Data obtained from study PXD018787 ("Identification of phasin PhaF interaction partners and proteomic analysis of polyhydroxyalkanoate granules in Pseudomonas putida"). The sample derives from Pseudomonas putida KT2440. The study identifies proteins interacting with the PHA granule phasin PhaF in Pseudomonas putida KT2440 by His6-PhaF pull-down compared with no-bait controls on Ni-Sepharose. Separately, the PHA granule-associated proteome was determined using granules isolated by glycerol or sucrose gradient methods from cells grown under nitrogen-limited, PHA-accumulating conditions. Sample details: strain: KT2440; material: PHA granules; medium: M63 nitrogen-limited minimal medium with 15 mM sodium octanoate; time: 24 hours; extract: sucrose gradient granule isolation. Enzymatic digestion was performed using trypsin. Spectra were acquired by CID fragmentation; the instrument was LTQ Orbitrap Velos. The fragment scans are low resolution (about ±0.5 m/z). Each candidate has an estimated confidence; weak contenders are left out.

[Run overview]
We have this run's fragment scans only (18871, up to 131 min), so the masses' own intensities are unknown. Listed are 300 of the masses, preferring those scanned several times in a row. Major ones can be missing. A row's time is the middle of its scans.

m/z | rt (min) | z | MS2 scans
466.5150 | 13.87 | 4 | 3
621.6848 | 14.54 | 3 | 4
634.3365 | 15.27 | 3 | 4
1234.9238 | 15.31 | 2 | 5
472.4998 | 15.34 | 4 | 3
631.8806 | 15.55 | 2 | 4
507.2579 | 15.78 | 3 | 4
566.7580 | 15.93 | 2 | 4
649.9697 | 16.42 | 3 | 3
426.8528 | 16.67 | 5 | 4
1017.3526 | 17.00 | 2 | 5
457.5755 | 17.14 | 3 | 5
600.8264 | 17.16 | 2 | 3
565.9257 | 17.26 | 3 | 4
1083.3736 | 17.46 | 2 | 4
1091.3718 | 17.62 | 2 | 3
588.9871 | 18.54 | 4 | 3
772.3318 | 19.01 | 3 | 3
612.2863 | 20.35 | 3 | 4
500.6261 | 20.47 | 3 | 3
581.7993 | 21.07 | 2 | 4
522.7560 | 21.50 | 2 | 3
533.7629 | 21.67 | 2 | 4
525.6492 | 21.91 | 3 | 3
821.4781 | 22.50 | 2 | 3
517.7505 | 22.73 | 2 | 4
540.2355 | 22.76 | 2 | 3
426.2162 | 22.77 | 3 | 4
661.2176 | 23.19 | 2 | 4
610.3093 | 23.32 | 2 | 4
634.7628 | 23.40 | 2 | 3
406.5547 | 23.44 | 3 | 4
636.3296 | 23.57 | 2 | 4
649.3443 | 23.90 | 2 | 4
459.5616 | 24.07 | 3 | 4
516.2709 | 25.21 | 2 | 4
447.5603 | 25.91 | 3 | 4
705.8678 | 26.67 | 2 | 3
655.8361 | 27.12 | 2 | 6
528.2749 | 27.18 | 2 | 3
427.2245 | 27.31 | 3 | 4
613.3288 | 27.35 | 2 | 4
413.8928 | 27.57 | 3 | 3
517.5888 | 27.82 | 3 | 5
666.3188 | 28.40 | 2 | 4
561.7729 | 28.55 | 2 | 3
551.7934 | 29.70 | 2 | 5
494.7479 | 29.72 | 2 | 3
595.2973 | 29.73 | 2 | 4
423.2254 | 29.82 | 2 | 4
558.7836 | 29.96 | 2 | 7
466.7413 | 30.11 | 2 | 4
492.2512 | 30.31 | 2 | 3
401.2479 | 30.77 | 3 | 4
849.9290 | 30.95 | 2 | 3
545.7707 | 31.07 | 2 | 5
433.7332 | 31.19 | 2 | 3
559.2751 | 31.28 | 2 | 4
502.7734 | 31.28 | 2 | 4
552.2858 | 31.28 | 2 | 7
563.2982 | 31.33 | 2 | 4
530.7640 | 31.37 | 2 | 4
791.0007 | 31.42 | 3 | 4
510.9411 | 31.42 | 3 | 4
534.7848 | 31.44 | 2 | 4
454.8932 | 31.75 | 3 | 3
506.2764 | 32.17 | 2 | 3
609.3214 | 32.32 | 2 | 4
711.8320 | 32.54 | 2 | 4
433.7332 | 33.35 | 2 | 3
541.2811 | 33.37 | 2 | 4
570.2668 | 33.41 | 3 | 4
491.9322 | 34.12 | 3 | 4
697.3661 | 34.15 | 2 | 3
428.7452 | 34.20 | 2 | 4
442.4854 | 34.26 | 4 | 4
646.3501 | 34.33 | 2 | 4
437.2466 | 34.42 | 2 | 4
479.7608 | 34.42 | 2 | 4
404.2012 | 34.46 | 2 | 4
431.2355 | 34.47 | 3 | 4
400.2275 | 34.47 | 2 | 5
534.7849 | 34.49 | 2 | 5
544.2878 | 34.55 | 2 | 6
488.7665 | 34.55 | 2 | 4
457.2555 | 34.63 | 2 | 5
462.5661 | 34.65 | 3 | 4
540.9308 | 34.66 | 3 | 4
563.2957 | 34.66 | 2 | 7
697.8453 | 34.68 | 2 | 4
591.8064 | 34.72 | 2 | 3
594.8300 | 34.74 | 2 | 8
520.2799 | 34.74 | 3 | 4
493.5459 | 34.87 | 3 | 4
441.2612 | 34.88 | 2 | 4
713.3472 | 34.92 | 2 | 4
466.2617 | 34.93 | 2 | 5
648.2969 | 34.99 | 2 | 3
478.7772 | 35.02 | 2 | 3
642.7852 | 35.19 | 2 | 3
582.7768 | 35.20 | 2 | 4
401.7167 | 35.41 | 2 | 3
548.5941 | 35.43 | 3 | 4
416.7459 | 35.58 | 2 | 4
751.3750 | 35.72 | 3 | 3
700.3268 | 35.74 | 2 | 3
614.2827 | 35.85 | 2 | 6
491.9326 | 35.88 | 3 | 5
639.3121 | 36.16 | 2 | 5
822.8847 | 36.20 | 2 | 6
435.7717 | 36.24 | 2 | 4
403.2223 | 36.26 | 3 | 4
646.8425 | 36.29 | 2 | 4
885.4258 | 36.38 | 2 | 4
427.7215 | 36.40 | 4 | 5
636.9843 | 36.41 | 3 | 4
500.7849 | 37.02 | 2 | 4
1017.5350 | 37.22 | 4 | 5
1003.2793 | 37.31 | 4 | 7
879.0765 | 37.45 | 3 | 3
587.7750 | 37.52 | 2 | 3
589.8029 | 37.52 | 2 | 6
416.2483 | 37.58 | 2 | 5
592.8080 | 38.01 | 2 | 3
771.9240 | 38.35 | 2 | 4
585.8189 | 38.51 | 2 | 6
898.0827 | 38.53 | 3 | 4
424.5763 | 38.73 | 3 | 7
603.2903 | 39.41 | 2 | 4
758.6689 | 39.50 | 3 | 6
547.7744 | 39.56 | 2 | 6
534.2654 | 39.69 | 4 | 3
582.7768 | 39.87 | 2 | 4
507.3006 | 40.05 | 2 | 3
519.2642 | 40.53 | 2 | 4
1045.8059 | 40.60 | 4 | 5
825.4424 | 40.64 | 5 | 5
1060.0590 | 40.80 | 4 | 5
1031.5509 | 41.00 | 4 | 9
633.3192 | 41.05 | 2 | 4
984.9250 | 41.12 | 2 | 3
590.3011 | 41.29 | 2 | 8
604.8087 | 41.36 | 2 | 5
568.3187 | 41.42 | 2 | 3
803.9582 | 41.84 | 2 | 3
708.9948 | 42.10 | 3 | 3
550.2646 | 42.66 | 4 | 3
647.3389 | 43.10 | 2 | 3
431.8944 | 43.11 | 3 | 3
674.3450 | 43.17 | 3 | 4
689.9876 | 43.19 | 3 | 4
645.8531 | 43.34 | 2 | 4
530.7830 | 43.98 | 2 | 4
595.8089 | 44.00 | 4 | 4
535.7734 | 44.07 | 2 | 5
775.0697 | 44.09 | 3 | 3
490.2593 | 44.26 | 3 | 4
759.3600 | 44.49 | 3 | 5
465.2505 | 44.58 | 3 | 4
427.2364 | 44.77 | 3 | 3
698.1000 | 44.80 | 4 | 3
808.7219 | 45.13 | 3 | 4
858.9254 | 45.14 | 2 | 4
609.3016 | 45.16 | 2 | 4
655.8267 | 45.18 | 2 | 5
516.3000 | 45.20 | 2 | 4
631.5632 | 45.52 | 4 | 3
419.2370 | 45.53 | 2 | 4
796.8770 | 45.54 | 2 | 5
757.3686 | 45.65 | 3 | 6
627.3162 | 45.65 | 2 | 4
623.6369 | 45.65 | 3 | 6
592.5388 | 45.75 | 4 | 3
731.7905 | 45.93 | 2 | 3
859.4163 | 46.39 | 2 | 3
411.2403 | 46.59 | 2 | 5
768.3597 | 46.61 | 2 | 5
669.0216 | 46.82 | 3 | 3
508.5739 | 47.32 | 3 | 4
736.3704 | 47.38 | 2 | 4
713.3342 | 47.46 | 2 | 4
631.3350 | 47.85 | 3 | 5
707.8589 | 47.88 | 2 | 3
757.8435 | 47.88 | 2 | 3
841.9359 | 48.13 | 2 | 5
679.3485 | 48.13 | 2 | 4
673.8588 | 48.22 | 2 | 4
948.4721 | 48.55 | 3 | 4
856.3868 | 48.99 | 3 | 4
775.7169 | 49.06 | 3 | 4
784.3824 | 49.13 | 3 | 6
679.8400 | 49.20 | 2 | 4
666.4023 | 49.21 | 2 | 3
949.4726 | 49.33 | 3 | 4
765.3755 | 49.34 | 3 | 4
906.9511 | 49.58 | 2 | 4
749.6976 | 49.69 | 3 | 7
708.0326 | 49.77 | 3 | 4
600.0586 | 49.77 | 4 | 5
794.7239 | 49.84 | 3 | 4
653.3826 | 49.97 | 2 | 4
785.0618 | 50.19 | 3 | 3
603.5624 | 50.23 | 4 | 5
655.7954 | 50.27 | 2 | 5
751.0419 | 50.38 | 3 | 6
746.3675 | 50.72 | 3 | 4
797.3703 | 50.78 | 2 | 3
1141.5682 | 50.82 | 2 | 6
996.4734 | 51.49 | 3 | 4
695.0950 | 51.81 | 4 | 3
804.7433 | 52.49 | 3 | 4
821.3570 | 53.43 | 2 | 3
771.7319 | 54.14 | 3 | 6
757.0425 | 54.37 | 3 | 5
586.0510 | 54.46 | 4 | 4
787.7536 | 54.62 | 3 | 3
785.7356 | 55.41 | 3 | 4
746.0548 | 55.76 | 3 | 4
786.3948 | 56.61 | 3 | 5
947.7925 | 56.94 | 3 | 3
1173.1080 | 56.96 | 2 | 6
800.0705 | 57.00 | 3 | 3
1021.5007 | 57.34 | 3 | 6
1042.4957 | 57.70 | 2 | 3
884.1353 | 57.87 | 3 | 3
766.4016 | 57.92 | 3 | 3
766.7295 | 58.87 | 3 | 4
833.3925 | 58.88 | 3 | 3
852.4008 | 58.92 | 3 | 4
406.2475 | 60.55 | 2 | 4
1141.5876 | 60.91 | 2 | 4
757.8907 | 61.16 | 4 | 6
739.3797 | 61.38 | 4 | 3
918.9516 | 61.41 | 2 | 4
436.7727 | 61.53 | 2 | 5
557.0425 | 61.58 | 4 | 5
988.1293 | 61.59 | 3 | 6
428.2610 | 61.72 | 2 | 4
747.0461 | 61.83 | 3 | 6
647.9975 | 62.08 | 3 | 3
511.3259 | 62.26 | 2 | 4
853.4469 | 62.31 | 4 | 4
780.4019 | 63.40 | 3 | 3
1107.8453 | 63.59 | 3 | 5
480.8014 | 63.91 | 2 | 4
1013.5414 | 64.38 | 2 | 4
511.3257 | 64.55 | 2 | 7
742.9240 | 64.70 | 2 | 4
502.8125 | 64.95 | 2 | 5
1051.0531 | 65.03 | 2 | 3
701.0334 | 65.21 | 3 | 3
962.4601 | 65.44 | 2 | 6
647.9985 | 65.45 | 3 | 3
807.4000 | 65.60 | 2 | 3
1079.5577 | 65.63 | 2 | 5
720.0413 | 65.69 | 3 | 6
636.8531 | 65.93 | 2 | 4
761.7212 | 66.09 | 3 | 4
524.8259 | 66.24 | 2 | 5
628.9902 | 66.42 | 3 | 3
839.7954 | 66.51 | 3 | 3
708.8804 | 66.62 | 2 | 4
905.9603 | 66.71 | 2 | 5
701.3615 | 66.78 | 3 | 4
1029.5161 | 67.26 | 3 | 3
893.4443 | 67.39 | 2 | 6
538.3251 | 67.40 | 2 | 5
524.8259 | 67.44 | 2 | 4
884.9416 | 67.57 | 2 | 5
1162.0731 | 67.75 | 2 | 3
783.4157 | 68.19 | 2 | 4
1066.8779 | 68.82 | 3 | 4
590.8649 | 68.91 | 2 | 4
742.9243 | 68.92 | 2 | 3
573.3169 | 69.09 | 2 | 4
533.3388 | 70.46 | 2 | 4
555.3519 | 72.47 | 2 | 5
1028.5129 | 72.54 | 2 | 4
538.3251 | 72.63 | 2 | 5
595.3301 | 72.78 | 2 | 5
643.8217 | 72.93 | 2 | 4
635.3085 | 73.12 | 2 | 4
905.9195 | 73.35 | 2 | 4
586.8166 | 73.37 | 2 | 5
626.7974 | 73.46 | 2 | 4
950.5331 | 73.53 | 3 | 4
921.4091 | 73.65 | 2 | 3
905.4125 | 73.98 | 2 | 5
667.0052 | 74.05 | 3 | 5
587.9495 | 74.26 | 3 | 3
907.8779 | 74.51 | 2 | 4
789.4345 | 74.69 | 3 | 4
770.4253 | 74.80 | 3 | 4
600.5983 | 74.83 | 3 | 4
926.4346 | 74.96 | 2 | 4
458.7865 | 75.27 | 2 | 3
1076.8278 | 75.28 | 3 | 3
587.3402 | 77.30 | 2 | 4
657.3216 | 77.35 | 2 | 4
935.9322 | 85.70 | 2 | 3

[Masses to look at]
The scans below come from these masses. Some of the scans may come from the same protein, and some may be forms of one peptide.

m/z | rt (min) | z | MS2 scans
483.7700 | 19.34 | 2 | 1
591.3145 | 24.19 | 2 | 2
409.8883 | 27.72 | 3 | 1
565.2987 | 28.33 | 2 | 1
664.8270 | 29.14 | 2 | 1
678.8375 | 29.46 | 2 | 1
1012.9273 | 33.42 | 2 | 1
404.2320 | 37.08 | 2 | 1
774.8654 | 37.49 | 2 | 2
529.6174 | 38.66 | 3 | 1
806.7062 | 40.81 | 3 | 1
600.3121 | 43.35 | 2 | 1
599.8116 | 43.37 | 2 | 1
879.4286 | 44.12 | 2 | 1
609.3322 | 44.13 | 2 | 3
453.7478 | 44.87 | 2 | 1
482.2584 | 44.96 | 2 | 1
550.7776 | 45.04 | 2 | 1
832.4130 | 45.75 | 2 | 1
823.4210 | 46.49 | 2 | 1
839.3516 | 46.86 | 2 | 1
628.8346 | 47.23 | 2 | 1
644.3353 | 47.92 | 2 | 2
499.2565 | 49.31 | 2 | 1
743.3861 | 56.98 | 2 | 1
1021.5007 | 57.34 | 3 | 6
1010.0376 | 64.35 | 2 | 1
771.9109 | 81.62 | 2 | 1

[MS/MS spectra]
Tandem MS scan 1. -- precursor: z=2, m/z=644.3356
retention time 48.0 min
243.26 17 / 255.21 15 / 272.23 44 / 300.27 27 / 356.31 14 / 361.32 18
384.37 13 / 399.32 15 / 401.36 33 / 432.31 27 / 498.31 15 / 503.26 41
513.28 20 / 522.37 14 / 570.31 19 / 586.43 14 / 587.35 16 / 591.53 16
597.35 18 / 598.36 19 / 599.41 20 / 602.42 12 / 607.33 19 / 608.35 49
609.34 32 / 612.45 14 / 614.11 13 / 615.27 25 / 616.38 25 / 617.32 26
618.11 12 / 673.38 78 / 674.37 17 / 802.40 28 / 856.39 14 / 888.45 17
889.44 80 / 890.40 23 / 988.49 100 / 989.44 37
Putative IDs:
* WIVSEGLAAGER | 99%
From: Multidrug efflux RND membrane fusion protein (PP_3455, Q88HA5)
Annotation: 361.32 -> y3; 432.31 -> y4; 503.26 -> y5; 616.38 -> y6; 673.38 -> y7; 802.40 -> y8; 889.44 -> y9; 988.49 -> y10; 300.27 -> b2; 399.32 -> b3; 615.27 -> b5; 856.39 -> b8; 598.36 -> y6-H2O; 597.35 -> b5-H2O; 272.23 -> a2; 587.35 -> a5; 674.37 -> y7 M+1; 890.40 -> y9 M+1; 989.44 -> y10 M+1

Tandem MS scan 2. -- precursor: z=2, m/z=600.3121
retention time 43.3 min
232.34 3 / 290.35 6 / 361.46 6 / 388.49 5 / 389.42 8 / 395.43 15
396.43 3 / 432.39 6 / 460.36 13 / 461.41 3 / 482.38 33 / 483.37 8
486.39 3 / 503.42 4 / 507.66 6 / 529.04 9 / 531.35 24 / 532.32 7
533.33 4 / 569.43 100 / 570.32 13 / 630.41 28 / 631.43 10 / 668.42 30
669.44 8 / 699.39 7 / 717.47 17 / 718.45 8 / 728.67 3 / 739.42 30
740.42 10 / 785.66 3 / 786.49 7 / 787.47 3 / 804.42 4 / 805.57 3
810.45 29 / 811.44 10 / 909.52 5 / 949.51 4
Putative IDs:
* AAFVAAVSSYGR selected as M+1 | 99%
From: Glycosyl transferase, group 1 family protein (PP_3139, Q88I62)
Annotation: 232.34 -> y2; 395.43 -> y3; 482.38 -> y4; 569.43 -> y5; 668.42 -> y6; 739.42 -> y7; 810.45 -> y8; 909.52 -> y9; 529.04 -> y10²⁺; 290.35 -> b3; 389.42 -> b4; 460.36 -> b5; 531.35 -> b6; 630.41 -> b7; 717.47 -> b8; 804.42 -> b9; 699.39 -> b8-H2O; 786.49 -> b9-H2O; 949.51 -> b10-H2O; 432.39 -> a5; 503.42 -> a6; 396.43 -> y3 M+1; 461.41 -> b5 M+1; 483.37 -> y4 M+1; 532.32 -> b6 M+1; 570.32 -> y5 M+1; 631.43 -> b7 M+1; 669.44 -> y6 M+1; 718.45 -> b8 M+1; 740.42 -> y7 M+1; 787.47 -> b9-H2O M+1; 805.57 -> b9 M+1; 811.44 -> y8 M+1

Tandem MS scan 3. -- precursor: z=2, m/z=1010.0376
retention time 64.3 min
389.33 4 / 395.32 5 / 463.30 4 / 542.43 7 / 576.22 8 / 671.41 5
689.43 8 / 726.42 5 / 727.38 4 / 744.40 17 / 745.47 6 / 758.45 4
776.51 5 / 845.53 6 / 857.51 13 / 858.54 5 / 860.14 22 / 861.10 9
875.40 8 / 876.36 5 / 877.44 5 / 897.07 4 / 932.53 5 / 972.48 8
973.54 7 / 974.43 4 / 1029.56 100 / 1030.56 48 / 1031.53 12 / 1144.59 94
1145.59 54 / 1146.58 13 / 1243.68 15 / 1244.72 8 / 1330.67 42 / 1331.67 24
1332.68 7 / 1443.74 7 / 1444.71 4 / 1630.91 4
Putative IDs:
* LLFSDISVDPSTNQITLR | 99%
From: Multidrug efflux RND membrane fusion protein (PP_3455, Q88HA5)
Annotation: 389.33 -> y3; 744.40 -> y6; 845.53 -> y7; 932.53 -> y8; 1029.56 -> y9; 1144.59 -> y10; 1243.68 -> y11; 1330.67 -> y12; 1443.74 -> y13; 897.07 -> y16²⁺; 576.22 -> b5; 689.43 -> b6; 776.51 -> b7; 875.40 -> b8; 1630.91 -> b15; 726.42 -> y6-H2O; 671.41 -> b6-H2O; 758.45 -> b7-H2O; 857.51 -> b8-H2O; 972.48 -> b9-H2O; 745.47 -> y6 M+1; 858.54 -> b8-H2O M+1; 876.36 -> b8 M+1; 1030.56 -> y9 M+1; 1145.59 -> y10 M+1; 1244.72 -> y11 M+1; 1331.67 -> y12 M+1; 1444.71 -> y13 M+1

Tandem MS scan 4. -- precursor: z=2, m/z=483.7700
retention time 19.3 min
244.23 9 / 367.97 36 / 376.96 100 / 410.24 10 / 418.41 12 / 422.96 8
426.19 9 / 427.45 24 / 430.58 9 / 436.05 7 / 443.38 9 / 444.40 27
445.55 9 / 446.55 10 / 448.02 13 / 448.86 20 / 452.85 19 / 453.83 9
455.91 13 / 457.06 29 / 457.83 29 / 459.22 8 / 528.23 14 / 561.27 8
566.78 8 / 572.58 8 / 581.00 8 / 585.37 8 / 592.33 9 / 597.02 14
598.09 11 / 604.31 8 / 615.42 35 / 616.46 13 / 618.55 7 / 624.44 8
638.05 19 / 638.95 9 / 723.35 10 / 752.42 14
Putative IDs:
* LTHSGNLPK | 99%
From: Azurin (PP_4870, Q88DF5)
Annotation: 244.23 -> y2; 528.23 -> y5; 615.42 -> y6; 752.42 -> y7; 376.96 -> y7²⁺; 427.45 -> y8²⁺; 723.35 -> b7; 367.97 -> y7-H2O²⁺; 592.33 -> b6-H2O; 616.46 -> y6 M+1

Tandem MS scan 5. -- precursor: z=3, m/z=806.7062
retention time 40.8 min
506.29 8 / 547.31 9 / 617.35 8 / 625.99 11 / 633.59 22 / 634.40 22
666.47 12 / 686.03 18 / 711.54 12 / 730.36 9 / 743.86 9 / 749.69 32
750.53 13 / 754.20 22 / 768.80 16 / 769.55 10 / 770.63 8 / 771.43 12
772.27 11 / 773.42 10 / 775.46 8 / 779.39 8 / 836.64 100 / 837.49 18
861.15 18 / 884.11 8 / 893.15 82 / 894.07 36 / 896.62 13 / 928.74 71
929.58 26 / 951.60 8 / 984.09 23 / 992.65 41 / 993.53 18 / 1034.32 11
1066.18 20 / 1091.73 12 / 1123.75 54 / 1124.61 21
Putative IDs:
* TADM(+15.99)QAIATEGM(+15.99)SQGLDKDYLK | 99%
From: Azurin (PP_4870, Q88DF5)
Annotation: 666.47 -> y5; 951.60 -> y8; 686.03 -> y12²⁺; 836.64 -> y15²⁺; 893.15 -> y16²⁺; 928.74 -> y17²⁺; 992.65 -> y18²⁺; 1066.18 -> y19²⁺; 1123.75 -> y20²⁺; 749.69 -> y20³⁺; 617.35 -> b6-NH3; 730.36 -> b7-NH3

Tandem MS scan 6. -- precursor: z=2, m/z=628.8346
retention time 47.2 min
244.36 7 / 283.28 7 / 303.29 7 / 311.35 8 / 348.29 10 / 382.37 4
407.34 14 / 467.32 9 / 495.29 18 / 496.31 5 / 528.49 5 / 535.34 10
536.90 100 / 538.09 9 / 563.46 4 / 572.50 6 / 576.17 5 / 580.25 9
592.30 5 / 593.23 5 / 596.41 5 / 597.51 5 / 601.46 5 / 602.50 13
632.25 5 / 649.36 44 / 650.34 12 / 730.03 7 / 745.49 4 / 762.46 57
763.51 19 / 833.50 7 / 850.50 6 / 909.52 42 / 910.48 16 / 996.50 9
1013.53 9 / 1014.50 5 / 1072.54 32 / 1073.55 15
Putative IDs:
* IAYFINQYPK | 99%
From: Glycosyl transferase, group 1 family protein (PP_3139, Q88I62)
Annotation: 244.36 -> y2; 407.34 -> y3; 535.34 -> y4; 649.36 -> y5; 762.46 -> y6; 909.52 -> y7; 1072.54 -> y8; 536.90 -> y8²⁺; 572.50 -> y9²⁺; 348.29 -> b3; 495.29 -> b4; 850.50 -> b7; 1013.53 -> b8; 632.25 -> y5-NH3; 745.49 -> y6-NH3; 833.50 -> b7-NH3; 996.50 -> b8-NH3; 467.32 -> a4; 496.31 -> b4 M+1; 650.34 -> y5 M+1; 763.51 -> y6 M+1; 910.48 -> y7 M+1; 1014.50 -> b8 M+1; 1073.55 -> y8 M+1

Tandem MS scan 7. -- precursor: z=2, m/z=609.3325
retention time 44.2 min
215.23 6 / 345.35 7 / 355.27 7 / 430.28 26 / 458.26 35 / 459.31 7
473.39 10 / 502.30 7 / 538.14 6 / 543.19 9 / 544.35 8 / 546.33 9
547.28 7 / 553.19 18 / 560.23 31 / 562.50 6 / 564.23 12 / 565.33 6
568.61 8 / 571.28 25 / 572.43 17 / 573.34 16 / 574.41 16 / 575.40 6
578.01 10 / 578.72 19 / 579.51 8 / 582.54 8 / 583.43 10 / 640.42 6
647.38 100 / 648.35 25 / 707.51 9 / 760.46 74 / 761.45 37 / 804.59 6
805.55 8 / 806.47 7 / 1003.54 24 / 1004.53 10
Putative IDs:
* ITGWISSAQVR | 99%
From: Glycosyl transferase, group 1 family protein (PP_3139, Q88I62)
Annotation: 473.39 -> y4; 560.23 -> y5; 647.38 -> y6; 760.46 -> y7; 1003.54 -> y9; 502.30 -> y9²⁺; 215.23 -> b2; 458.26 -> b4; 571.28 -> b5; 640.42 -> b6-H2O; 430.28 -> a4; 553.19 -> y10²⁺ or b5-H2O; 459.31 -> b4 M+1; 648.35 -> y6 M+1; 761.45 -> y7 M+1; 1004.53 -> y9 M+1

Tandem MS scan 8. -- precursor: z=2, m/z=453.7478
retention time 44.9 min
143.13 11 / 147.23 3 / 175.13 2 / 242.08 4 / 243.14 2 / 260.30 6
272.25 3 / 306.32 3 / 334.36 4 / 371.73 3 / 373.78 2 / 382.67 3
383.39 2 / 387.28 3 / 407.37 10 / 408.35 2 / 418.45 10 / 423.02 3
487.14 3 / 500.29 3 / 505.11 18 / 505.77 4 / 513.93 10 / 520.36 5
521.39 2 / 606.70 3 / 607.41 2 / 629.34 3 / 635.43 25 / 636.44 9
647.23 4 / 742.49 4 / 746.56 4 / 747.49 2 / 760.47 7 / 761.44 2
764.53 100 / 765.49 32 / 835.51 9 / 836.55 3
Putative IDs:
* AAEDLFLK | 99%
From: Spermidine/putrescine ABC transporter-periplasmic subunit (spuD, Q88CJ9)
Annotation: 147.23 -> y1; 260.30 -> y2; 407.37 -> y3; 520.36 -> y4; 635.43 -> y5; 764.53 -> y6; 835.51 -> y7; 418.45 -> y7²⁺; 143.13 -> b2; 272.25 -> b3; 387.28 -> b4; 500.29 -> b5; 647.23 -> b6; 760.47 -> b7; 746.56 -> y6-H2O; 629.34 -> b6-H2O; 742.49 -> b7-H2O; 408.35 -> y3 M+1; 521.39 -> y4 M+1; 636.44 -> y5 M+1; 761.44 -> b7 M+1; 765.49 -> y6 M+1; 836.55 -> y7 M+1

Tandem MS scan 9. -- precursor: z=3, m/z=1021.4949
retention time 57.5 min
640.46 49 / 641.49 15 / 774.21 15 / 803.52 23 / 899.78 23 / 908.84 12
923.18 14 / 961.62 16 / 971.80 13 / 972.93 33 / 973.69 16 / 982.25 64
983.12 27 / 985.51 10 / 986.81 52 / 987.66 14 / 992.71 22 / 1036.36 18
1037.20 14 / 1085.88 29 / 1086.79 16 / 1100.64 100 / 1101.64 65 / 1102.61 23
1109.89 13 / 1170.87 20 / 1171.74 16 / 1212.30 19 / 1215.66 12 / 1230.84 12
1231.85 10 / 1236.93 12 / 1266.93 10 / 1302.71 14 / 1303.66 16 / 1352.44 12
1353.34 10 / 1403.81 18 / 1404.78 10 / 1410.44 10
Putative IDs:
* FPN(+0.98)GNAAATPFVDKDITSDPSIYPPAEVK | 55%
* FPNGN(+0.98)AAATPFVDKDITSDPSIYPPAEVK | 10%
From: Spermidine/putrescine ABC transporter-periplasmic subunit (spuD, Q88CJ9), if the peptide is right
Annotation (best match): 640.46 -> y6; 803.52 -> y7; 1100.64 -> y10; 1215.66 -> y11; 1302.71 -> y12; 1403.81 -> y13; 1109.89 -> y20²⁺; 1266.93 -> y24²⁺; 1352.44 -> y26²⁺; 1303.66 -> b13; 982.25 -> b19²⁺; 1212.30 -> b23²⁺; 972.93 -> y28³⁺ or b19-H2O²⁺; 641.49 -> y6 M+1; 1101.64 -> y10 M+1; 1404.78 -> y13 M+1

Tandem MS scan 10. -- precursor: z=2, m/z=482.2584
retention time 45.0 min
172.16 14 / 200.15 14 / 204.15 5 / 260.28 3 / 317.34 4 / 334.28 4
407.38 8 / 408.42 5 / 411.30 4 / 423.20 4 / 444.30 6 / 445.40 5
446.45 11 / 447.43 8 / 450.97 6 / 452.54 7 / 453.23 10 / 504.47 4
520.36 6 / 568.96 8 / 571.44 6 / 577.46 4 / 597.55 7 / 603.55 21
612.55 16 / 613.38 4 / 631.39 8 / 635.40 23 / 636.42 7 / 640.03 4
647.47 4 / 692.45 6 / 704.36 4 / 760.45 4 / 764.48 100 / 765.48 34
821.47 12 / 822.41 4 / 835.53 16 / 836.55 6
Compared with scan 8, this peptide measures about 57.02 Da heavier. Shared peaks include that scan's y2, y3, y4, y5, y6 and y7. Shifted by that mass: that scan's b2 to 200.15, b4 to 444.30, b6 to 704.36.
Putative IDs:
* (+57.02)-AAEDLFLK | 55%
* AAE(+57.02)DLFLK | 5%
From: Spermidine/putrescine ABC transporter-periplasmic subunit (spuD, Q88CJ9), if the peptide is right
Annotation (best match): 260.28 -> y2; 407.38 -> y3; 520.36 -> y4; 635.40 -> y5; 764.48 -> y6; 835.53 -> y7; 200.15 -> b2; 444.30 -> b4; 704.36 -> b6; 172.16 -> a2; 636.42 -> y5 M+1; 765.48 -> y6 M+1; 836.55 -> y7 M+1

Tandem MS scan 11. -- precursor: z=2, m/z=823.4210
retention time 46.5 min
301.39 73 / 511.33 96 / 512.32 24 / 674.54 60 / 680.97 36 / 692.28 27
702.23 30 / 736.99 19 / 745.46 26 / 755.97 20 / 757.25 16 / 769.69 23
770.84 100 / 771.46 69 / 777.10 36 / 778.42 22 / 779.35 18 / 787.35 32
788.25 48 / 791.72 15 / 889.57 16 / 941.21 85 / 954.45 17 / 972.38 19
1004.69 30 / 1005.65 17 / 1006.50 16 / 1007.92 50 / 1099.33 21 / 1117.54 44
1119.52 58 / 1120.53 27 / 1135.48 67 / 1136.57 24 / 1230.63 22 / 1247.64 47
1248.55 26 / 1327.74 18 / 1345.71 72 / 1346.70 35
Putative IDs:
* ATLIQDDGSAYPLPGK | 99%
From: Multidrug efflux RND membrane fusion protein (PP_3455, Q88HA5)
Annotation: 301.39 -> y3; 511.33 -> y5; 674.54 -> y6; 745.46 -> y7; 889.57 -> y9; 1004.69 -> y10; 1119.52 -> y11; 1247.64 -> y12; 680.97 -> y13²⁺; 788.25 -> y15²⁺; 757.25 -> b7; 972.38 -> b10; 1135.48 -> b11; 1345.71 -> b13; 1230.63 -> y12-NH3; 954.45 -> b10-H2O; 1117.54 -> b11-H2O; 1327.74 -> b13-H2O; 512.32 -> y5 M+1; 1005.65 -> y10 M+1; 1120.53 -> y11 M+1; 1136.57 -> b11 M+1; 1248.55 -> y12 M+1; 1346.70 -> b13 M+1

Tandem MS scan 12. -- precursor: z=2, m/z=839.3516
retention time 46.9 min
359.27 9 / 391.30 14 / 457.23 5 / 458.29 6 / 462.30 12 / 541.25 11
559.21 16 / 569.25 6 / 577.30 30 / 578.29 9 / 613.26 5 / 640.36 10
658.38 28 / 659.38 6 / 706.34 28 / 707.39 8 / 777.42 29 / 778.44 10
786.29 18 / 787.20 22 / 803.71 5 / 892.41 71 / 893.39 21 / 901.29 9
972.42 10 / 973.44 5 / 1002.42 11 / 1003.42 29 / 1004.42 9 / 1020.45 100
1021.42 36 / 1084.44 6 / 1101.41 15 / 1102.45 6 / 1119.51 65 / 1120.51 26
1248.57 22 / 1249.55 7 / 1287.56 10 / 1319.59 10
Putative IDs:
* GWDAEVQDAEDASER | 99%
From: Glycosyl transferase, group 1 family protein (PP_3139, Q88I62)
Annotation: 391.30 -> y3; 462.30 -> y4; 577.30 -> y5; 706.34 -> y6; 777.42 -> y7; 892.41 -> y8; 1020.45 -> y9; 1119.51 -> y10; 1248.57 -> y11; 1319.59 -> y12; 359.27 -> b3; 559.21 -> b5; 658.38 -> b6; 786.29 -> b7; 901.29 -> b8; 972.42 -> b9; 1101.41 -> b10; 1287.56 -> b12; 1002.42 -> y9-H2O; 1003.42 -> y9-NH3; 541.25 -> b5-H2O; 640.36 -> b6-H2O; 1084.44 -> b10-NH3; 578.29 -> y5 M+1; 659.38 -> b6 M+1; 707.39 -> y6 M+1; 778.44 -> y7 M+1; 893.39 -> y8 M+1; 973.44 -> b9 M+1; 1004.42 -> y9-NH3 M+1; 1021.42 -> y9 M+1; 1120.51 -> y10 M+1; 1249.55 -> y11 M+1

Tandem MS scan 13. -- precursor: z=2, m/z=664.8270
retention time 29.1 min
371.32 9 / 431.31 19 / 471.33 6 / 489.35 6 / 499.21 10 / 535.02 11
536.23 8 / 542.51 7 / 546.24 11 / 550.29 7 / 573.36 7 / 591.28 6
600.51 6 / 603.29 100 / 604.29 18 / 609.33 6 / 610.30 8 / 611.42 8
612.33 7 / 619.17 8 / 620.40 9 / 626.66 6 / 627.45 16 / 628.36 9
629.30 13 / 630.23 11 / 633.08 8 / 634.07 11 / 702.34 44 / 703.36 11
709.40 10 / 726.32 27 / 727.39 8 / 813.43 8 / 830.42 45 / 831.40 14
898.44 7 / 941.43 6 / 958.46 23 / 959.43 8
Putative IDs:
* AGELQQVGDGQAR | 99%
From: Multidrug efflux RND membrane fusion protein (PP_3455, Q88HA5)
Annotation: 431.31 -> y4; 546.24 -> y5; 603.29 -> y6; 702.34 -> y7; 830.42 -> y8; 958.46 -> y9; 629.30 -> y12²⁺; 371.32 -> b4; 499.21 -> b5; 627.45 -> b6; 726.32 -> b7; 898.44 -> b9; 813.43 -> y8-NH3; 941.43 -> y9-NH3; 609.33 -> b6-H2O; 610.30 -> b6-NH3; 709.40 -> b7-NH3; 471.33 -> a5; 604.29 -> y6 M+1; 703.36 -> y7 M+1; 727.39 -> b7 M+1; 831.40 -> y8 M+1; 959.43 -> y9 M+1

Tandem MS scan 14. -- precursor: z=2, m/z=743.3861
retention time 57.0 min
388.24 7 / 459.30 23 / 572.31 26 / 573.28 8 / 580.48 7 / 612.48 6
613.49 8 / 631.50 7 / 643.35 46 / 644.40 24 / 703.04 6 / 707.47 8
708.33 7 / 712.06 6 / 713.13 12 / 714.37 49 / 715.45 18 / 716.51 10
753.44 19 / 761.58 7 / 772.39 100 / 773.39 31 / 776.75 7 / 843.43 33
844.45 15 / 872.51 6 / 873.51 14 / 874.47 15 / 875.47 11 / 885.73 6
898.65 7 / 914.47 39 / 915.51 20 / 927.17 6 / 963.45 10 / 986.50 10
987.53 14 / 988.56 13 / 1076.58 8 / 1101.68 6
Putative IDs:
* (-17.03)-QLYAIAAPDASVQR | 90%
From: Spermidine/putrescine ABC transporter-periplasmic subunit (spuD, Q88CJ9)
Annotation: 772.39 -> y7; 843.43 -> y8; 914.47 -> y9; 631.50 -> y12²⁺; 388.24 -> b3; 459.30 -> b4; 572.31 -> b5; 643.35 -> b6; 714.37 -> b7; 573.28 -> b5 M+1; 644.40 -> b6 M+1; 715.45 -> b7 M+1; 773.39 -> y7 M+1; 844.45 -> y8 M+1; 915.51 -> y9 M+1

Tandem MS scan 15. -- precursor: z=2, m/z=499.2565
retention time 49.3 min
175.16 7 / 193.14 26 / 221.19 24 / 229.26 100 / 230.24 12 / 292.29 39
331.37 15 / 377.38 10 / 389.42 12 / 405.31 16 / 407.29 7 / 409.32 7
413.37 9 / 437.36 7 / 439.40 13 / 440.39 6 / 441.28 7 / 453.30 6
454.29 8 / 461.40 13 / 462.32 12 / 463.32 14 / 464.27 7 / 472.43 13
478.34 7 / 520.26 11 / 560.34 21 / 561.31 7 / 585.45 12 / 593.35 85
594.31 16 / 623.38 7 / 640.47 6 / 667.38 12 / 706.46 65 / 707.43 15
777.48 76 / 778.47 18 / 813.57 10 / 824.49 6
Putative IDs:
* GYALDFGVR | 99%
From: Glycosyl transferase, group 2 family protein (PP_3140, Q88I61)
Annotation: 175.16 -> y1; 331.37 -> y3; 478.34 -> y4; 593.35 -> y5; 706.46 -> y6; 777.48 -> y7; 389.42 -> y7²⁺; 221.19 -> b2; 292.29 -> b3; 405.31 -> b4; 520.26 -> b5; 667.38 -> b6; 193.14 -> a2; 594.31 -> y5 M+1; 707.43 -> y6 M+1; 778.47 -> y7 M+1

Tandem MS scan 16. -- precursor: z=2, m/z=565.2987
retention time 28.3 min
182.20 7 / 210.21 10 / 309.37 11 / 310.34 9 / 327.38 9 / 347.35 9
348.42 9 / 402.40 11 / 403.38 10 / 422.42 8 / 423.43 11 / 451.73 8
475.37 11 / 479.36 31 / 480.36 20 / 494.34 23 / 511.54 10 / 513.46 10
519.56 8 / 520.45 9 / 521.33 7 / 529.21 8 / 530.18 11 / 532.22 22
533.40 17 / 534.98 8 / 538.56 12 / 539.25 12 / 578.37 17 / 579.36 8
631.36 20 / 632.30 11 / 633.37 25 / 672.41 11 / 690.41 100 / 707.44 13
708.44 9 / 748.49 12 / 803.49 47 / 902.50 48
Putative IDs:
* QVVLGSAQGDR | 98%
From: Multidrug efflux RND membrane fusion protein (PP_3455, Q88HA5)
Annotation: 347.35 -> y3; 475.37 -> y4; 633.37 -> y6; 690.41 -> y7; 803.49 -> y8; 402.40 -> y8²⁺; 902.50 -> y9; 451.73 -> y9²⁺; 327.38 -> b3; 529.21 -> y5-NH3; 672.41 -> y7-H2O; 210.21 -> b2-H2O; 422.42 -> b4-H2O; 423.43 -> b4-NH3; 479.36 -> b5-H2O

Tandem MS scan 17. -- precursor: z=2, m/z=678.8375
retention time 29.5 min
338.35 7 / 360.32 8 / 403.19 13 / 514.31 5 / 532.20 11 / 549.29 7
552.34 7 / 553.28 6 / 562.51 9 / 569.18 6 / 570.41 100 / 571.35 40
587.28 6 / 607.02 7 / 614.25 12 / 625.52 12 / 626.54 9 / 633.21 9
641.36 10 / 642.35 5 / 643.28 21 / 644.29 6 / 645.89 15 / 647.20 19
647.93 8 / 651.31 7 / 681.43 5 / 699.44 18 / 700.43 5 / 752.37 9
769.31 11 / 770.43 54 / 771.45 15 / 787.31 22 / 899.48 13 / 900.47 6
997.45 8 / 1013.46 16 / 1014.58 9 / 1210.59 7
Putative IDs:
* GSAQNEAEPINVK | 99%
From: NADH-quinone oxidoreductase subunit I (nuoI, Q88FH0)
Annotation: 360.32 -> y3; 570.41 -> y5; 699.44 -> y6; 770.43 -> y7; 899.48 -> y8; 1013.46 -> y9; 607.02 -> y11²⁺; 587.28 -> b6; 787.31 -> b8; 997.45 -> b10; 1210.59 -> b12; 552.34 -> y5-H2O; 681.43 -> y6-H2O; 752.37 -> y7-H2O; 562.51 -> y10-H2O²⁺; 569.18 -> b6-H2O; 769.31 -> b8-H2O; 641.36 -> y12-H2O²⁺ or b7-NH3; 571.35 -> y5 M+1; 700.43 -> y6 M+1; 771.45 -> y7 M+1; 900.47 -> y8 M+1; 1014.58 -> y9 M+1

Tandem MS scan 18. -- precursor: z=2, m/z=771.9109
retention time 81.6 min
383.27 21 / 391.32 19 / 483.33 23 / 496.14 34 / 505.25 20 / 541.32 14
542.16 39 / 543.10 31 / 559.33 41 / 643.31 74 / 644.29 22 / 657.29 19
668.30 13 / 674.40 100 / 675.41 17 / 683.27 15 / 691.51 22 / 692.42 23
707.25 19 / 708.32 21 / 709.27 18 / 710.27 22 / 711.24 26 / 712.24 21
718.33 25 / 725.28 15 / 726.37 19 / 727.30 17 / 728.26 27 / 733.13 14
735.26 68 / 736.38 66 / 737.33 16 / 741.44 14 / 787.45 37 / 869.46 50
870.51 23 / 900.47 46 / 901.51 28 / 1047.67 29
Putative IDs:
* (-17.03)-QGDVLFLIDPAPFK | 99%
From: Multidrug efflux RND membrane fusion protein (PP_3455, Q88HA5)
Annotation: 391.32 -> y3; 559.33 -> y5; 674.40 -> y6; 787.45 -> y7; 900.47 -> y8; 1047.67 -> y9; 383.27 -> b4; 496.14 -> b5; 643.31 -> b6; 869.46 -> b8; 541.32 -> y5-H2O; 657.29 -> y6-NH3; 644.29 -> b6 M+1; 675.41 -> y6 M+1; 870.51 -> b8 M+1; 901.51 -> y8 M+1

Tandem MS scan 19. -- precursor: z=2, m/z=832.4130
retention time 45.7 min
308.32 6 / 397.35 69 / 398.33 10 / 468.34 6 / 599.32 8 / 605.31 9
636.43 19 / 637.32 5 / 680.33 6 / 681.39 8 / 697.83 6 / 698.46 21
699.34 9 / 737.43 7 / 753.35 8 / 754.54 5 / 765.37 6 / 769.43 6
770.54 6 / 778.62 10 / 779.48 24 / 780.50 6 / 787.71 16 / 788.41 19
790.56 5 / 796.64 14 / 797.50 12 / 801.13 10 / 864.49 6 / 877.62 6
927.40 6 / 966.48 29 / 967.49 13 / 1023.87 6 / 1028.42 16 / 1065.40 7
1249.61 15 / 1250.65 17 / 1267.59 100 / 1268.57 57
Putative IDs:
* AGDQVQVDNTPAAPPIA | 90%
From: Multidrug efflux RND membrane fusion protein (PP_3455, Q88HA5)
Annotation: 397.35 -> y4; 468.34 -> y5; 636.43 -> y7; 737.43 -> y8; 966.48 -> y10; 599.32 -> b6; 698.46 -> b7; 927.40 -> b9; 1028.42 -> b10; 1267.59 -> b13; 680.33 -> b7-H2O; 681.39 -> b7-NH3; 1249.61 -> b13-H2O; 1250.65 -> b13-NH3; 398.33 -> y4 M+1; 637.32 -> y7 M+1; 699.34 -> b7 M+1; 967.49 -> y10 M+1; 1268.57 -> b13 M+1

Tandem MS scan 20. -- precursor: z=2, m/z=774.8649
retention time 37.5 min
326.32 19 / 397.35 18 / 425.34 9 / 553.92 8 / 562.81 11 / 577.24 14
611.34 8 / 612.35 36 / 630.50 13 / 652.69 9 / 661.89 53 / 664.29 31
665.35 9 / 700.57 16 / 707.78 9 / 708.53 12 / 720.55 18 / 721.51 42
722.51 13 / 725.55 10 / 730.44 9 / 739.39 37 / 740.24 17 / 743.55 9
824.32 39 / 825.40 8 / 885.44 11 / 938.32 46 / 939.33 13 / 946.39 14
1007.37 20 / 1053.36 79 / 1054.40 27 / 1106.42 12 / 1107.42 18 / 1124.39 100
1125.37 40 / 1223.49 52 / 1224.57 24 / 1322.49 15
Putative IDs:
* LLVVADNC(+57.02)SDDTAR | 99%
From: Glycosyl transferase, group 2 family protein (PP_3140, Q88I61)
Annotation: 577.24 -> y5; 664.29 -> y6; 824.32 -> y7; 938.32 -> y8; 1053.36 -> y9; 1124.39 -> y10; 562.81 -> y10²⁺; 1223.49 -> y11; 612.35 -> y11²⁺; 1322.49 -> y12; 661.89 -> y12²⁺; 326.32 -> b3; 425.34 -> b4; 611.34 -> b6; 885.44 -> b8; 1106.42 -> y10-H2O; 1107.42 -> y10-NH3; 553.92 -> y10-H2O²⁺; 397.35 -> a4; 665.35 -> y6 M+1; 825.40 -> y7 M+1; 939.33 -> y8 M+1; 1054.40 -> y9 M+1; 1125.37 -> y10 M+1; 1224.57 -> y11 M+1

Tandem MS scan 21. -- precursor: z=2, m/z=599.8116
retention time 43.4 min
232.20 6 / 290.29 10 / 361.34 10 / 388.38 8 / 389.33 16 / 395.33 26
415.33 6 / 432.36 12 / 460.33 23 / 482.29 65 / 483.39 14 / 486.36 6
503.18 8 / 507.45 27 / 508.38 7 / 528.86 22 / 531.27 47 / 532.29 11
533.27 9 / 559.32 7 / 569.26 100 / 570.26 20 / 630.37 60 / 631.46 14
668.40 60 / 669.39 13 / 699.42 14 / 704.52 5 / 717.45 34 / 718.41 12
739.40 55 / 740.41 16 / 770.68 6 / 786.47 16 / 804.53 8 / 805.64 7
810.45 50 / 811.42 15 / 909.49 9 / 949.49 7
Putative IDs:
* AAFVAAVSSYGR | 99%
From: Glycosyl transferase, group 1 family protein (PP_3139, Q88I62)
Annotation: 232.20 -> y2; 395.33 -> y3; 482.29 -> y4; 569.26 -> y5; 668.40 -> y6; 739.40 -> y7; 810.45 -> y8; 909.49 -> y9; 528.86 -> y10²⁺; 290.29 -> b3; 389.33 -> b4; 460.33 -> b5; 531.27 -> b6; 630.37 -> b7; 717.45 -> b8; 804.53 -> b9; 699.42 -> b8-H2O; 786.47 -> b9-H2O; 949.49 -> b10-H2O; 432.36 -> a5; 361.34 -> a4 or y7-H2O²⁺; 483.39 -> y4 M+1; 532.29 -> b6 M+1; 570.26 -> y5 M+1; 631.46 -> b7 M+1; 669.39 -> y6 M+1; 718.41 -> b8 M+1; 740.41 -> y7 M+1; 811.42 -> y8 M+1

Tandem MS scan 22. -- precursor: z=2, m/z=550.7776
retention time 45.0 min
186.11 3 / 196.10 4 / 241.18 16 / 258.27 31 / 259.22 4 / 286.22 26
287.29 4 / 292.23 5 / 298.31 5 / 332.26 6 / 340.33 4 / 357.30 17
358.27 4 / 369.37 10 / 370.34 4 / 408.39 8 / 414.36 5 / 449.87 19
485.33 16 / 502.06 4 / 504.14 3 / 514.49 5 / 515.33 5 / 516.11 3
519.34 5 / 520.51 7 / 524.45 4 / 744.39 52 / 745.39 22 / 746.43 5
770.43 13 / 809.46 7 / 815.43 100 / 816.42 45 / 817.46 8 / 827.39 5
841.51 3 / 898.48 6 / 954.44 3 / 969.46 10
Putative IDs:
* WVAPEQWGK | 60%
From: Glycosyl transferase, group 1 family protein (PP_3139, Q88I62), if the peptide is right
Annotation: 744.39 -> y6; 815.43 -> y7; 408.39 -> y7²⁺; 286.22 -> b2; 357.30 -> b3; 954.44 -> b8; 186.11 -> y2-H2O; 258.27 -> a2; 358.27 -> b3 M+1; 745.39 -> y6 M+1; 816.42 -> y7 M+1

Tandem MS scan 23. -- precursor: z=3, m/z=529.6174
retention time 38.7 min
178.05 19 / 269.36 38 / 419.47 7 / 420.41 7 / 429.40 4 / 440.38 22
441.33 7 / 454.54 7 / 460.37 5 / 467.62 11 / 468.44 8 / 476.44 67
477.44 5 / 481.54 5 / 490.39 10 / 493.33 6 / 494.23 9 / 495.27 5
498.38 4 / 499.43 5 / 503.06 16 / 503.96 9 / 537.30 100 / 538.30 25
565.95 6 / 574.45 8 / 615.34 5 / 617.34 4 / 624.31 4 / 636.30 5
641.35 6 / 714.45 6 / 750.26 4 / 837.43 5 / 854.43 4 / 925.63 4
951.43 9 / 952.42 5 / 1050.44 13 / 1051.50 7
Putative IDs:
* GFHEVAPVNVPPAPR | 90%
From: Glycosyl transferase, group 1 family protein (PP_3139, Q88I62)
Annotation: 440.38 -> y4; 537.30 -> y5; 269.36 -> y5²⁺; 636.30 -> y6; 750.26 -> y7; 641.35 -> b6; 837.43 -> b8; 419.47 -> b8²⁺; 951.43 -> b9; 476.44 -> b9²⁺; 1050.44 -> b10; 574.45 -> b11²⁺; 467.62 -> b9-H2O²⁺ or b9-NH3²⁺; 441.33 -> y4 M+1; 538.30 -> y5 M+1; 952.42 -> b9 M+1; 1051.50 -> b10 M+1

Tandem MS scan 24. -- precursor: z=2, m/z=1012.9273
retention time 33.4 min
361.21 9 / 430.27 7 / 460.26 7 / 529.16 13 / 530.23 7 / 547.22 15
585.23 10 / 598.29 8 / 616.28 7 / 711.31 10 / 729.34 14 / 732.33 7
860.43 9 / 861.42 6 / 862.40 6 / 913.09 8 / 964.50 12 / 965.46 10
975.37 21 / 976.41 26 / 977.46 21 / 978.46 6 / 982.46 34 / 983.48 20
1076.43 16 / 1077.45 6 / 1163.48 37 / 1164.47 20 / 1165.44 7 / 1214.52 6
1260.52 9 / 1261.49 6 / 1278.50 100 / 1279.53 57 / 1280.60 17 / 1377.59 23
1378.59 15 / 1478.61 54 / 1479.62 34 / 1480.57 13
Putative IDs:
* AEC(+57.02)SVTVDSTDQM(+15.99)SYTSK | 90%
From: Azurin (PP_4870, Q88DF5)
Annotation: 585.23 -> y5; 732.33 -> y6; 860.43 -> y7; 975.37 -> y8; 1076.43 -> y9; 1163.48 -> y10; 1278.50 -> y11; 1377.59 -> y12; 1478.61 -> y13; 913.09 -> y16²⁺; 361.21 -> b3; 547.22 -> b5; 862.40 -> b8; 1165.44 -> b11; 1260.52 -> y11-H2O; 430.27 -> b4-H2O; 529.16 -> b5-H2O; 729.34 -> b7-H2O; 861.42 -> y7 M+1; 1077.45 -> y9 M+1; 1164.47 -> y10 M+1; 1279.53 -> y11 M+1; 1378.59 -> y12 M+1; 1479.62 -> y13 M+1

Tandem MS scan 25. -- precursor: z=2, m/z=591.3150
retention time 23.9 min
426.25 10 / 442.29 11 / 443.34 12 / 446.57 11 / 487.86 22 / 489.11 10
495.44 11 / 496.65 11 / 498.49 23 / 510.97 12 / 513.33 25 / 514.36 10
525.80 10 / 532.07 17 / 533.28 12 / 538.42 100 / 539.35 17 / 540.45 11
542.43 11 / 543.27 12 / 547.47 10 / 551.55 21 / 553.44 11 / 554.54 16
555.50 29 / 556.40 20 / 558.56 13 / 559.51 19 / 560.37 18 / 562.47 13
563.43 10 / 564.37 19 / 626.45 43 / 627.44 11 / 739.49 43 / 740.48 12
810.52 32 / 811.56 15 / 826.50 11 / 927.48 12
Putative IDs:
* ADNAAIIAH(+57.02)TK | 70%
From: Azurin (PP_4870, Q88DF5), if the peptide is right
Annotation: 442.29 -> y3; 513.33 -> y4; 626.45 -> y5; 739.49 -> y6; 810.52 -> y7; 498.49 -> y9²⁺; 443.34 -> b5; 426.25 -> b5-NH3; 538.42 -> b6-H2O; 514.36 -> y4 M+1; 627.44 -> y5 M+1; 811.56 -> y7 M+1

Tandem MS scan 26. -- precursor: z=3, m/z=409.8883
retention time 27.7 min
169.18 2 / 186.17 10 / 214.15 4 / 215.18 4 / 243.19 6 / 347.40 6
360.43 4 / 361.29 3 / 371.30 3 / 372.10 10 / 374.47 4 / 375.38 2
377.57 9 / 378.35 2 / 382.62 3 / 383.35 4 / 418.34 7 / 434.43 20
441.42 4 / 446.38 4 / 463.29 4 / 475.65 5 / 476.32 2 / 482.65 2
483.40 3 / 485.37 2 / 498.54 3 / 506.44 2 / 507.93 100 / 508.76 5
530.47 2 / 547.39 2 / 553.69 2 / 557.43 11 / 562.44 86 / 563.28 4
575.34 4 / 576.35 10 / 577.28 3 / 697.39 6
Putative IDs:
* NVM(+15.99)GHNLVISK | 95%
From: Azurin (PP_4870, Q88DF5)
Annotation: 347.40 -> y3; 446.38 -> y4; 434.43 -> y8²⁺; 507.93 -> y9²⁺; 557.43 -> y10²⁺; 372.10 -> y10³⁺; 214.15 -> b2; 418.34 -> b4; 441.42 -> b8²⁺; 186.17 -> a2

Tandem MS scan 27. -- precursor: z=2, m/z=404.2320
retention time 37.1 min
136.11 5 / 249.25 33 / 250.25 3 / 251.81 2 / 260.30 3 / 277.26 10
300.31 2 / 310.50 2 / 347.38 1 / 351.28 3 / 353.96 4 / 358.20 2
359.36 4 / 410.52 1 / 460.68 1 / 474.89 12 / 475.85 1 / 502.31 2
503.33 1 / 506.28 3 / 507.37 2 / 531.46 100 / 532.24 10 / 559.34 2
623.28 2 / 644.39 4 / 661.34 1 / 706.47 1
Putative IDs:
* YIGDIVK | 95%
From: NADH-quinone oxidoreductase subunit I (nuoI, Q88FH0)
Annotation: 359.36 -> y3; 531.46 -> y5; 644.39 -> y6; 277.26 -> b2; 260.30 -> b2-NH3; 249.25 -> a2

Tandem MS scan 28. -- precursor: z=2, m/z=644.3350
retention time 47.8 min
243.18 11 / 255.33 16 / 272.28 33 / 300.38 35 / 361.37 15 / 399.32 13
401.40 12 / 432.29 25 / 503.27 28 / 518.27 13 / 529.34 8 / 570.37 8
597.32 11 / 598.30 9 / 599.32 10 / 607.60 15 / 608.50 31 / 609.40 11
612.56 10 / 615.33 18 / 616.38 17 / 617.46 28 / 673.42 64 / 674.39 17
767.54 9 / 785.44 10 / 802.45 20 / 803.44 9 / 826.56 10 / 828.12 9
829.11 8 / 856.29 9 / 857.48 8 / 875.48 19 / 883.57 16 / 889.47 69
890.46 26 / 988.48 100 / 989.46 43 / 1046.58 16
Same precursor as scan 1 and at about the same time. Recurring here: scan 1's y3, y4, y5, y6, y7, y8, y9 and y10.
Putative IDs:
* WIVSEGLAAGER | 99%
From: Multidrug efflux RND membrane fusion protein (PP_3455, Q88HA5)
Annotation: 361.37 -> y3; 432.29 -> y4; 503.27 -> y5; 616.38 -> y6; 673.42 -> y7; 802.45 -> y8; 889.47 -> y9; 988.48 -> y10; 300.38 -> b2; 399.32 -> b3; 615.33 -> b5; 785.44 -> b7; 599.32 -> y6-NH3; 597.32 -> b5-H2O; 767.54 -> b7-H2O; 272.28 -> a2; 674.39 -> y7 M+1; 803.44 -> y8 M+1; 890.46 -> y9 M+1; 989.46 -> y10 M+1

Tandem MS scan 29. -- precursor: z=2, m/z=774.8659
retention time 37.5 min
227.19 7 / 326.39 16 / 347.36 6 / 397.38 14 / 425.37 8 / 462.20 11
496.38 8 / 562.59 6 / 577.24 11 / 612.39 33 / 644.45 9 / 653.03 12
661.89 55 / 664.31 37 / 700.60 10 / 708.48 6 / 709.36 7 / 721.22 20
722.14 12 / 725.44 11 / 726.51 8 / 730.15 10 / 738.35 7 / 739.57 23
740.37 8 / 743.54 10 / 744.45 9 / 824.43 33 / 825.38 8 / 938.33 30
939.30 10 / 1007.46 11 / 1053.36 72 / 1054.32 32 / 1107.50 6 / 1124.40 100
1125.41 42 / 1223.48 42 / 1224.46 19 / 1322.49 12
Same precursor as scan 20 and at about the same time. Recurring here: scan 20's y8, y9, y10, y10²⁺, y11, y11²⁺, y12 and y12²⁺.
Putative IDs:
* LLVVADNC(+57.02)SDDTAR | 99%
From: Glycosyl transferase, group 2 family protein (PP_3140, Q88I61)
Annotation: 347.36 -> y3; 462.20 -> y4; 577.24 -> y5; 664.31 -> y6; 824.43 -> y7; 938.33 -> y8; 1053.36 -> y9; 1124.40 -> y10; 562.59 -> y10²⁺; 1223.48 -> y11; 612.39 -> y11²⁺; 1322.49 -> y12; 661.89 -> y12²⁺; 227.19 -> b2; 326.39 -> b3; 425.37 -> b4; 496.38 -> b5; 725.44 -> b7; 1107.50 -> y10-NH3; 709.36 -> y13-H2O²⁺; 708.48 -> b7-NH3; 397.38 -> a4; 825.38 -> y7 M+1; 939.30 -> y8 M+1; 1054.32 -> y9 M+1; 1125.41 -> y10 M+1; 1224.46 -> y11 M+1

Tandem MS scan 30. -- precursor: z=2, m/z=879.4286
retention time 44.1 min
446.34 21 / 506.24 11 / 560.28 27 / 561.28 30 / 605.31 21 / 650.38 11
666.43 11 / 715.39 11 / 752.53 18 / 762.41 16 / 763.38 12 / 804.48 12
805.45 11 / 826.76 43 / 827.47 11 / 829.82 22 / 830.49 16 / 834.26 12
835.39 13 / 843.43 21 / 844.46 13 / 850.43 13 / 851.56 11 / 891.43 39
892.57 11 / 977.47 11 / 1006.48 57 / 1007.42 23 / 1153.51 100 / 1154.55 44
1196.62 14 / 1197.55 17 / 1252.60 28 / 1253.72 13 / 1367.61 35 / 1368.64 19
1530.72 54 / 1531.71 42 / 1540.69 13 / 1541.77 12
Putative IDs:
* VKYDVFDSNETLEAK | 99%
From: Spermidine/putrescine ABC transporter-periplasmic subunit (spuD, Q88CJ9)
Annotation: 561.28 -> y5; 804.48 -> y7; 891.43 -> y8; 446.34 -> y8²⁺; 1006.48 -> y9; 1153.51 -> y10; 1252.60 -> y11; 1367.61 -> y12; 1530.72 -> y13; 829.82 -> y14²⁺; 506.24 -> b4; 605.31 -> b5; 752.53 -> b6; 1197.55 -> b10; 1540.69 -> b13; 850.43 -> b7-NH3; 892.57 -> y8 M+1; 1007.42 -> y9 M+1; 1154.55 -> y10 M+1; 1253.72 -> y11 M+1; 1368.64 -> y12 M+1; 1531.71 -> y13 M+1; 1541.77 -> b13 M+1

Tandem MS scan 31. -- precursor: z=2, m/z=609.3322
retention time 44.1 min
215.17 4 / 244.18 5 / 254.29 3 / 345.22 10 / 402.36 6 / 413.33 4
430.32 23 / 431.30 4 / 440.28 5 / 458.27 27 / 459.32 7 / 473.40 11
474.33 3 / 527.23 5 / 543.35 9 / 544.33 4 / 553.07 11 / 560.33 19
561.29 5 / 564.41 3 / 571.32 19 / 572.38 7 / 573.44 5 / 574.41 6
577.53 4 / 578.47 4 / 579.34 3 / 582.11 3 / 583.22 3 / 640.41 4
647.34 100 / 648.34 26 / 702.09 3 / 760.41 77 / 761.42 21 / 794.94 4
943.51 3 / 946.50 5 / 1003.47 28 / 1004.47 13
Same precursor as scan 7 and at about the same time. The peaks in common include that scan's b2, b4, b5, y4, y5, y6, y7 and y9.
Putative IDs:
* ITGWISSAQVR | 99%
From: Glycosyl transferase, group 1 family protein (PP_3139, Q88I62)
Annotation: 402.36 -> y3; 473.40 -> y4; 560.33 -> y5; 647.34 -> y6; 760.41 -> y7; 946.50 -> y8; 1003.47 -> y9; 553.07 -> y10²⁺; 215.17 -> b2; 458.27 -> b4; 571.32 -> b5; 254.29 -> b3-H2O; 440.28 -> b4-H2O; 640.41 -> b6-H2O; 244.18 -> a3; 430.32 -> a4; 543.35 -> a5 or y5-NH3; 459.32 -> b4 M+1; 474.33 -> y4 M+1; 561.29 -> y5 M+1; 572.38 -> b5 M+1; 648.34 -> y6 M+1; 761.42 -> y7 M+1; 1004.47 -> y9 M+1

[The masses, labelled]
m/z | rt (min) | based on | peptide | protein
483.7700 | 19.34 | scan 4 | LTHSGNLPK | Azurin (Q88DF5)
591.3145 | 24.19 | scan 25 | ADNAAIIAH(+57.02)TK (uncertain) | Azurin (Q88DF5), if the peptide is right
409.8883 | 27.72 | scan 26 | NVM(+15.99)GHNLVISK | Azurin (Q88DF5)
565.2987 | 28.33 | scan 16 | QVVLGSAQGDR | Multidrug efflux RND membrane fusion protein (Q88HA5)
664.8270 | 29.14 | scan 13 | AGELQQVGDGQAR | Multidrug efflux RND membrane fusion protein (Q88HA5)
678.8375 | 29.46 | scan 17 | GSAQNEAEPINVK | nuoI
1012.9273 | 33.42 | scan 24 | AEC(+57.02)SVTVDSTDQM(+15.99)SYTSK | Azurin (Q88DF5)
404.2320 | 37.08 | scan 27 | YIGDIVK | nuoI
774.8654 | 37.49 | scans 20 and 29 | LLVVADNC(+57.02)SDDTAR | Glycosyl transferase, group 2 family protein (Q88I61)
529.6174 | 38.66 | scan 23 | GFHEVAPVNVPPAPR | Glycosyl transferase, group 1 family protein (Q88I62)
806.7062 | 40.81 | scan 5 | TADM(+15.99)QAIATEGM(+15.99)SQGLDKDYLK | Azurin (Q88DF5)
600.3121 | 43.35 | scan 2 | AAFVAAVSSYGR selected as M+1 | Glycosyl transferase, group 1 family protein (Q88I62)
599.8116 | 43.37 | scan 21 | AAFVAAVSSYGR | Glycosyl transferase, group 1 family protein (Q88I62)
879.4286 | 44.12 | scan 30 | VKYDVFDSNETLEAK | spuD
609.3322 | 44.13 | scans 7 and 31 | ITGWISSAQVR | Glycosyl transferase, group 1 family protein (Q88I62)
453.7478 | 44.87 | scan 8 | AAEDLFLK | spuD
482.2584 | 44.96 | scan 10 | (+57.02)-AAEDLFLK (uncertain) | spuD, if the peptide is right
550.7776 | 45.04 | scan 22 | WVAPEQWGK (uncertain) | Glycosyl transferase, group 1 family protein (Q88I62), if the peptide is right
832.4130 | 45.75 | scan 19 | AGDQVQVDNTPAAPPIA | Multidrug efflux RND membrane fusion protein (Q88HA5)
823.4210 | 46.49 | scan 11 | ATLIQDDGSAYPLPGK | Multidrug efflux RND membrane fusion protein (Q88HA5)
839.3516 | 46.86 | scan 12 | GWDAEVQDAEDASER | Glycosyl transferase, group 1 family protein (Q88I62)
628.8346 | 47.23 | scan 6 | IAYFINQYPK | Glycosyl transferase, group 1 family protein (Q88I62)
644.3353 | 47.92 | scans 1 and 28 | WIVSEGLAAGER | Multidrug efflux RND membrane fusion protein (Q88HA5)
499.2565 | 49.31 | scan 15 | GYALDFGVR | Glycosyl transferase, group 2 family protein (Q88I61)
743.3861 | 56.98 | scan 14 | (-17.03)-QLYAIAAPDASVQR | spuD
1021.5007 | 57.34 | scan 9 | FPN(+0.98)GNAAATPFVDKDITSDPSIYPPAEVK (uncertain) | spuD, if the peptide is right
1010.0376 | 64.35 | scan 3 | LLFSDISVDPSTNQITLR | Multidrug efflux RND membrane fusion protein (Q88HA5)
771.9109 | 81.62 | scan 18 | (-17.03)-QGDVLFLIDPAPFK | Multidrug efflux RND membrane fusion protein (Q88HA5)

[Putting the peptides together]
- Scans 1, 3, 11, 13, 16, 18, 19 and 28: 7 peptides of Multidrug efflux RND membrane fusion protein (PP_3455, Q88HA5). These scans cover residues 89-102, 232-278, 337-359 and 370-386 of its 391 residues.
- Scans 2, 6, 7, 12, 21, 23 and 31: 5 peptides of Glycosyl transferase, group 1 family protein (PP_3139, Q88I62). These scans cover residues 3-12, 39-53, 173-184, 209-223 and 282-292 of its 400 residues. Scan 22 may belong here too.
- Scans 4, 5, 24 and 26: 4 peptides of Azurin (PP_4870, Q88DF5). These scans cover residues 21-38 and 53-94 of its 149 residues. Scan 25 may belong here too.
- Scans 8, 14 and 30: 3 peptides of Spermidine/putrescine ABC transporter-periplasmic subunit (spuD, Q88CJ9). These scans cover residues 53-67, 204-211 and 339-352 of its 365 residues. Scans 9 and 10 may belong here too.
- Scans 15, 20 and 29: 2 peptides of Glycosyl transferase, group 2 family protein (PP_3140, Q88I61). These scans cover residues 77-90 and 111-119 of its 395 residues.
- Scans 17 and 27: 2 peptides of NADH-quinone oxidoreductase subunit I (nuoI, Q88FH0). These scans cover residues 4-10 and 166-178 of its 182 residues.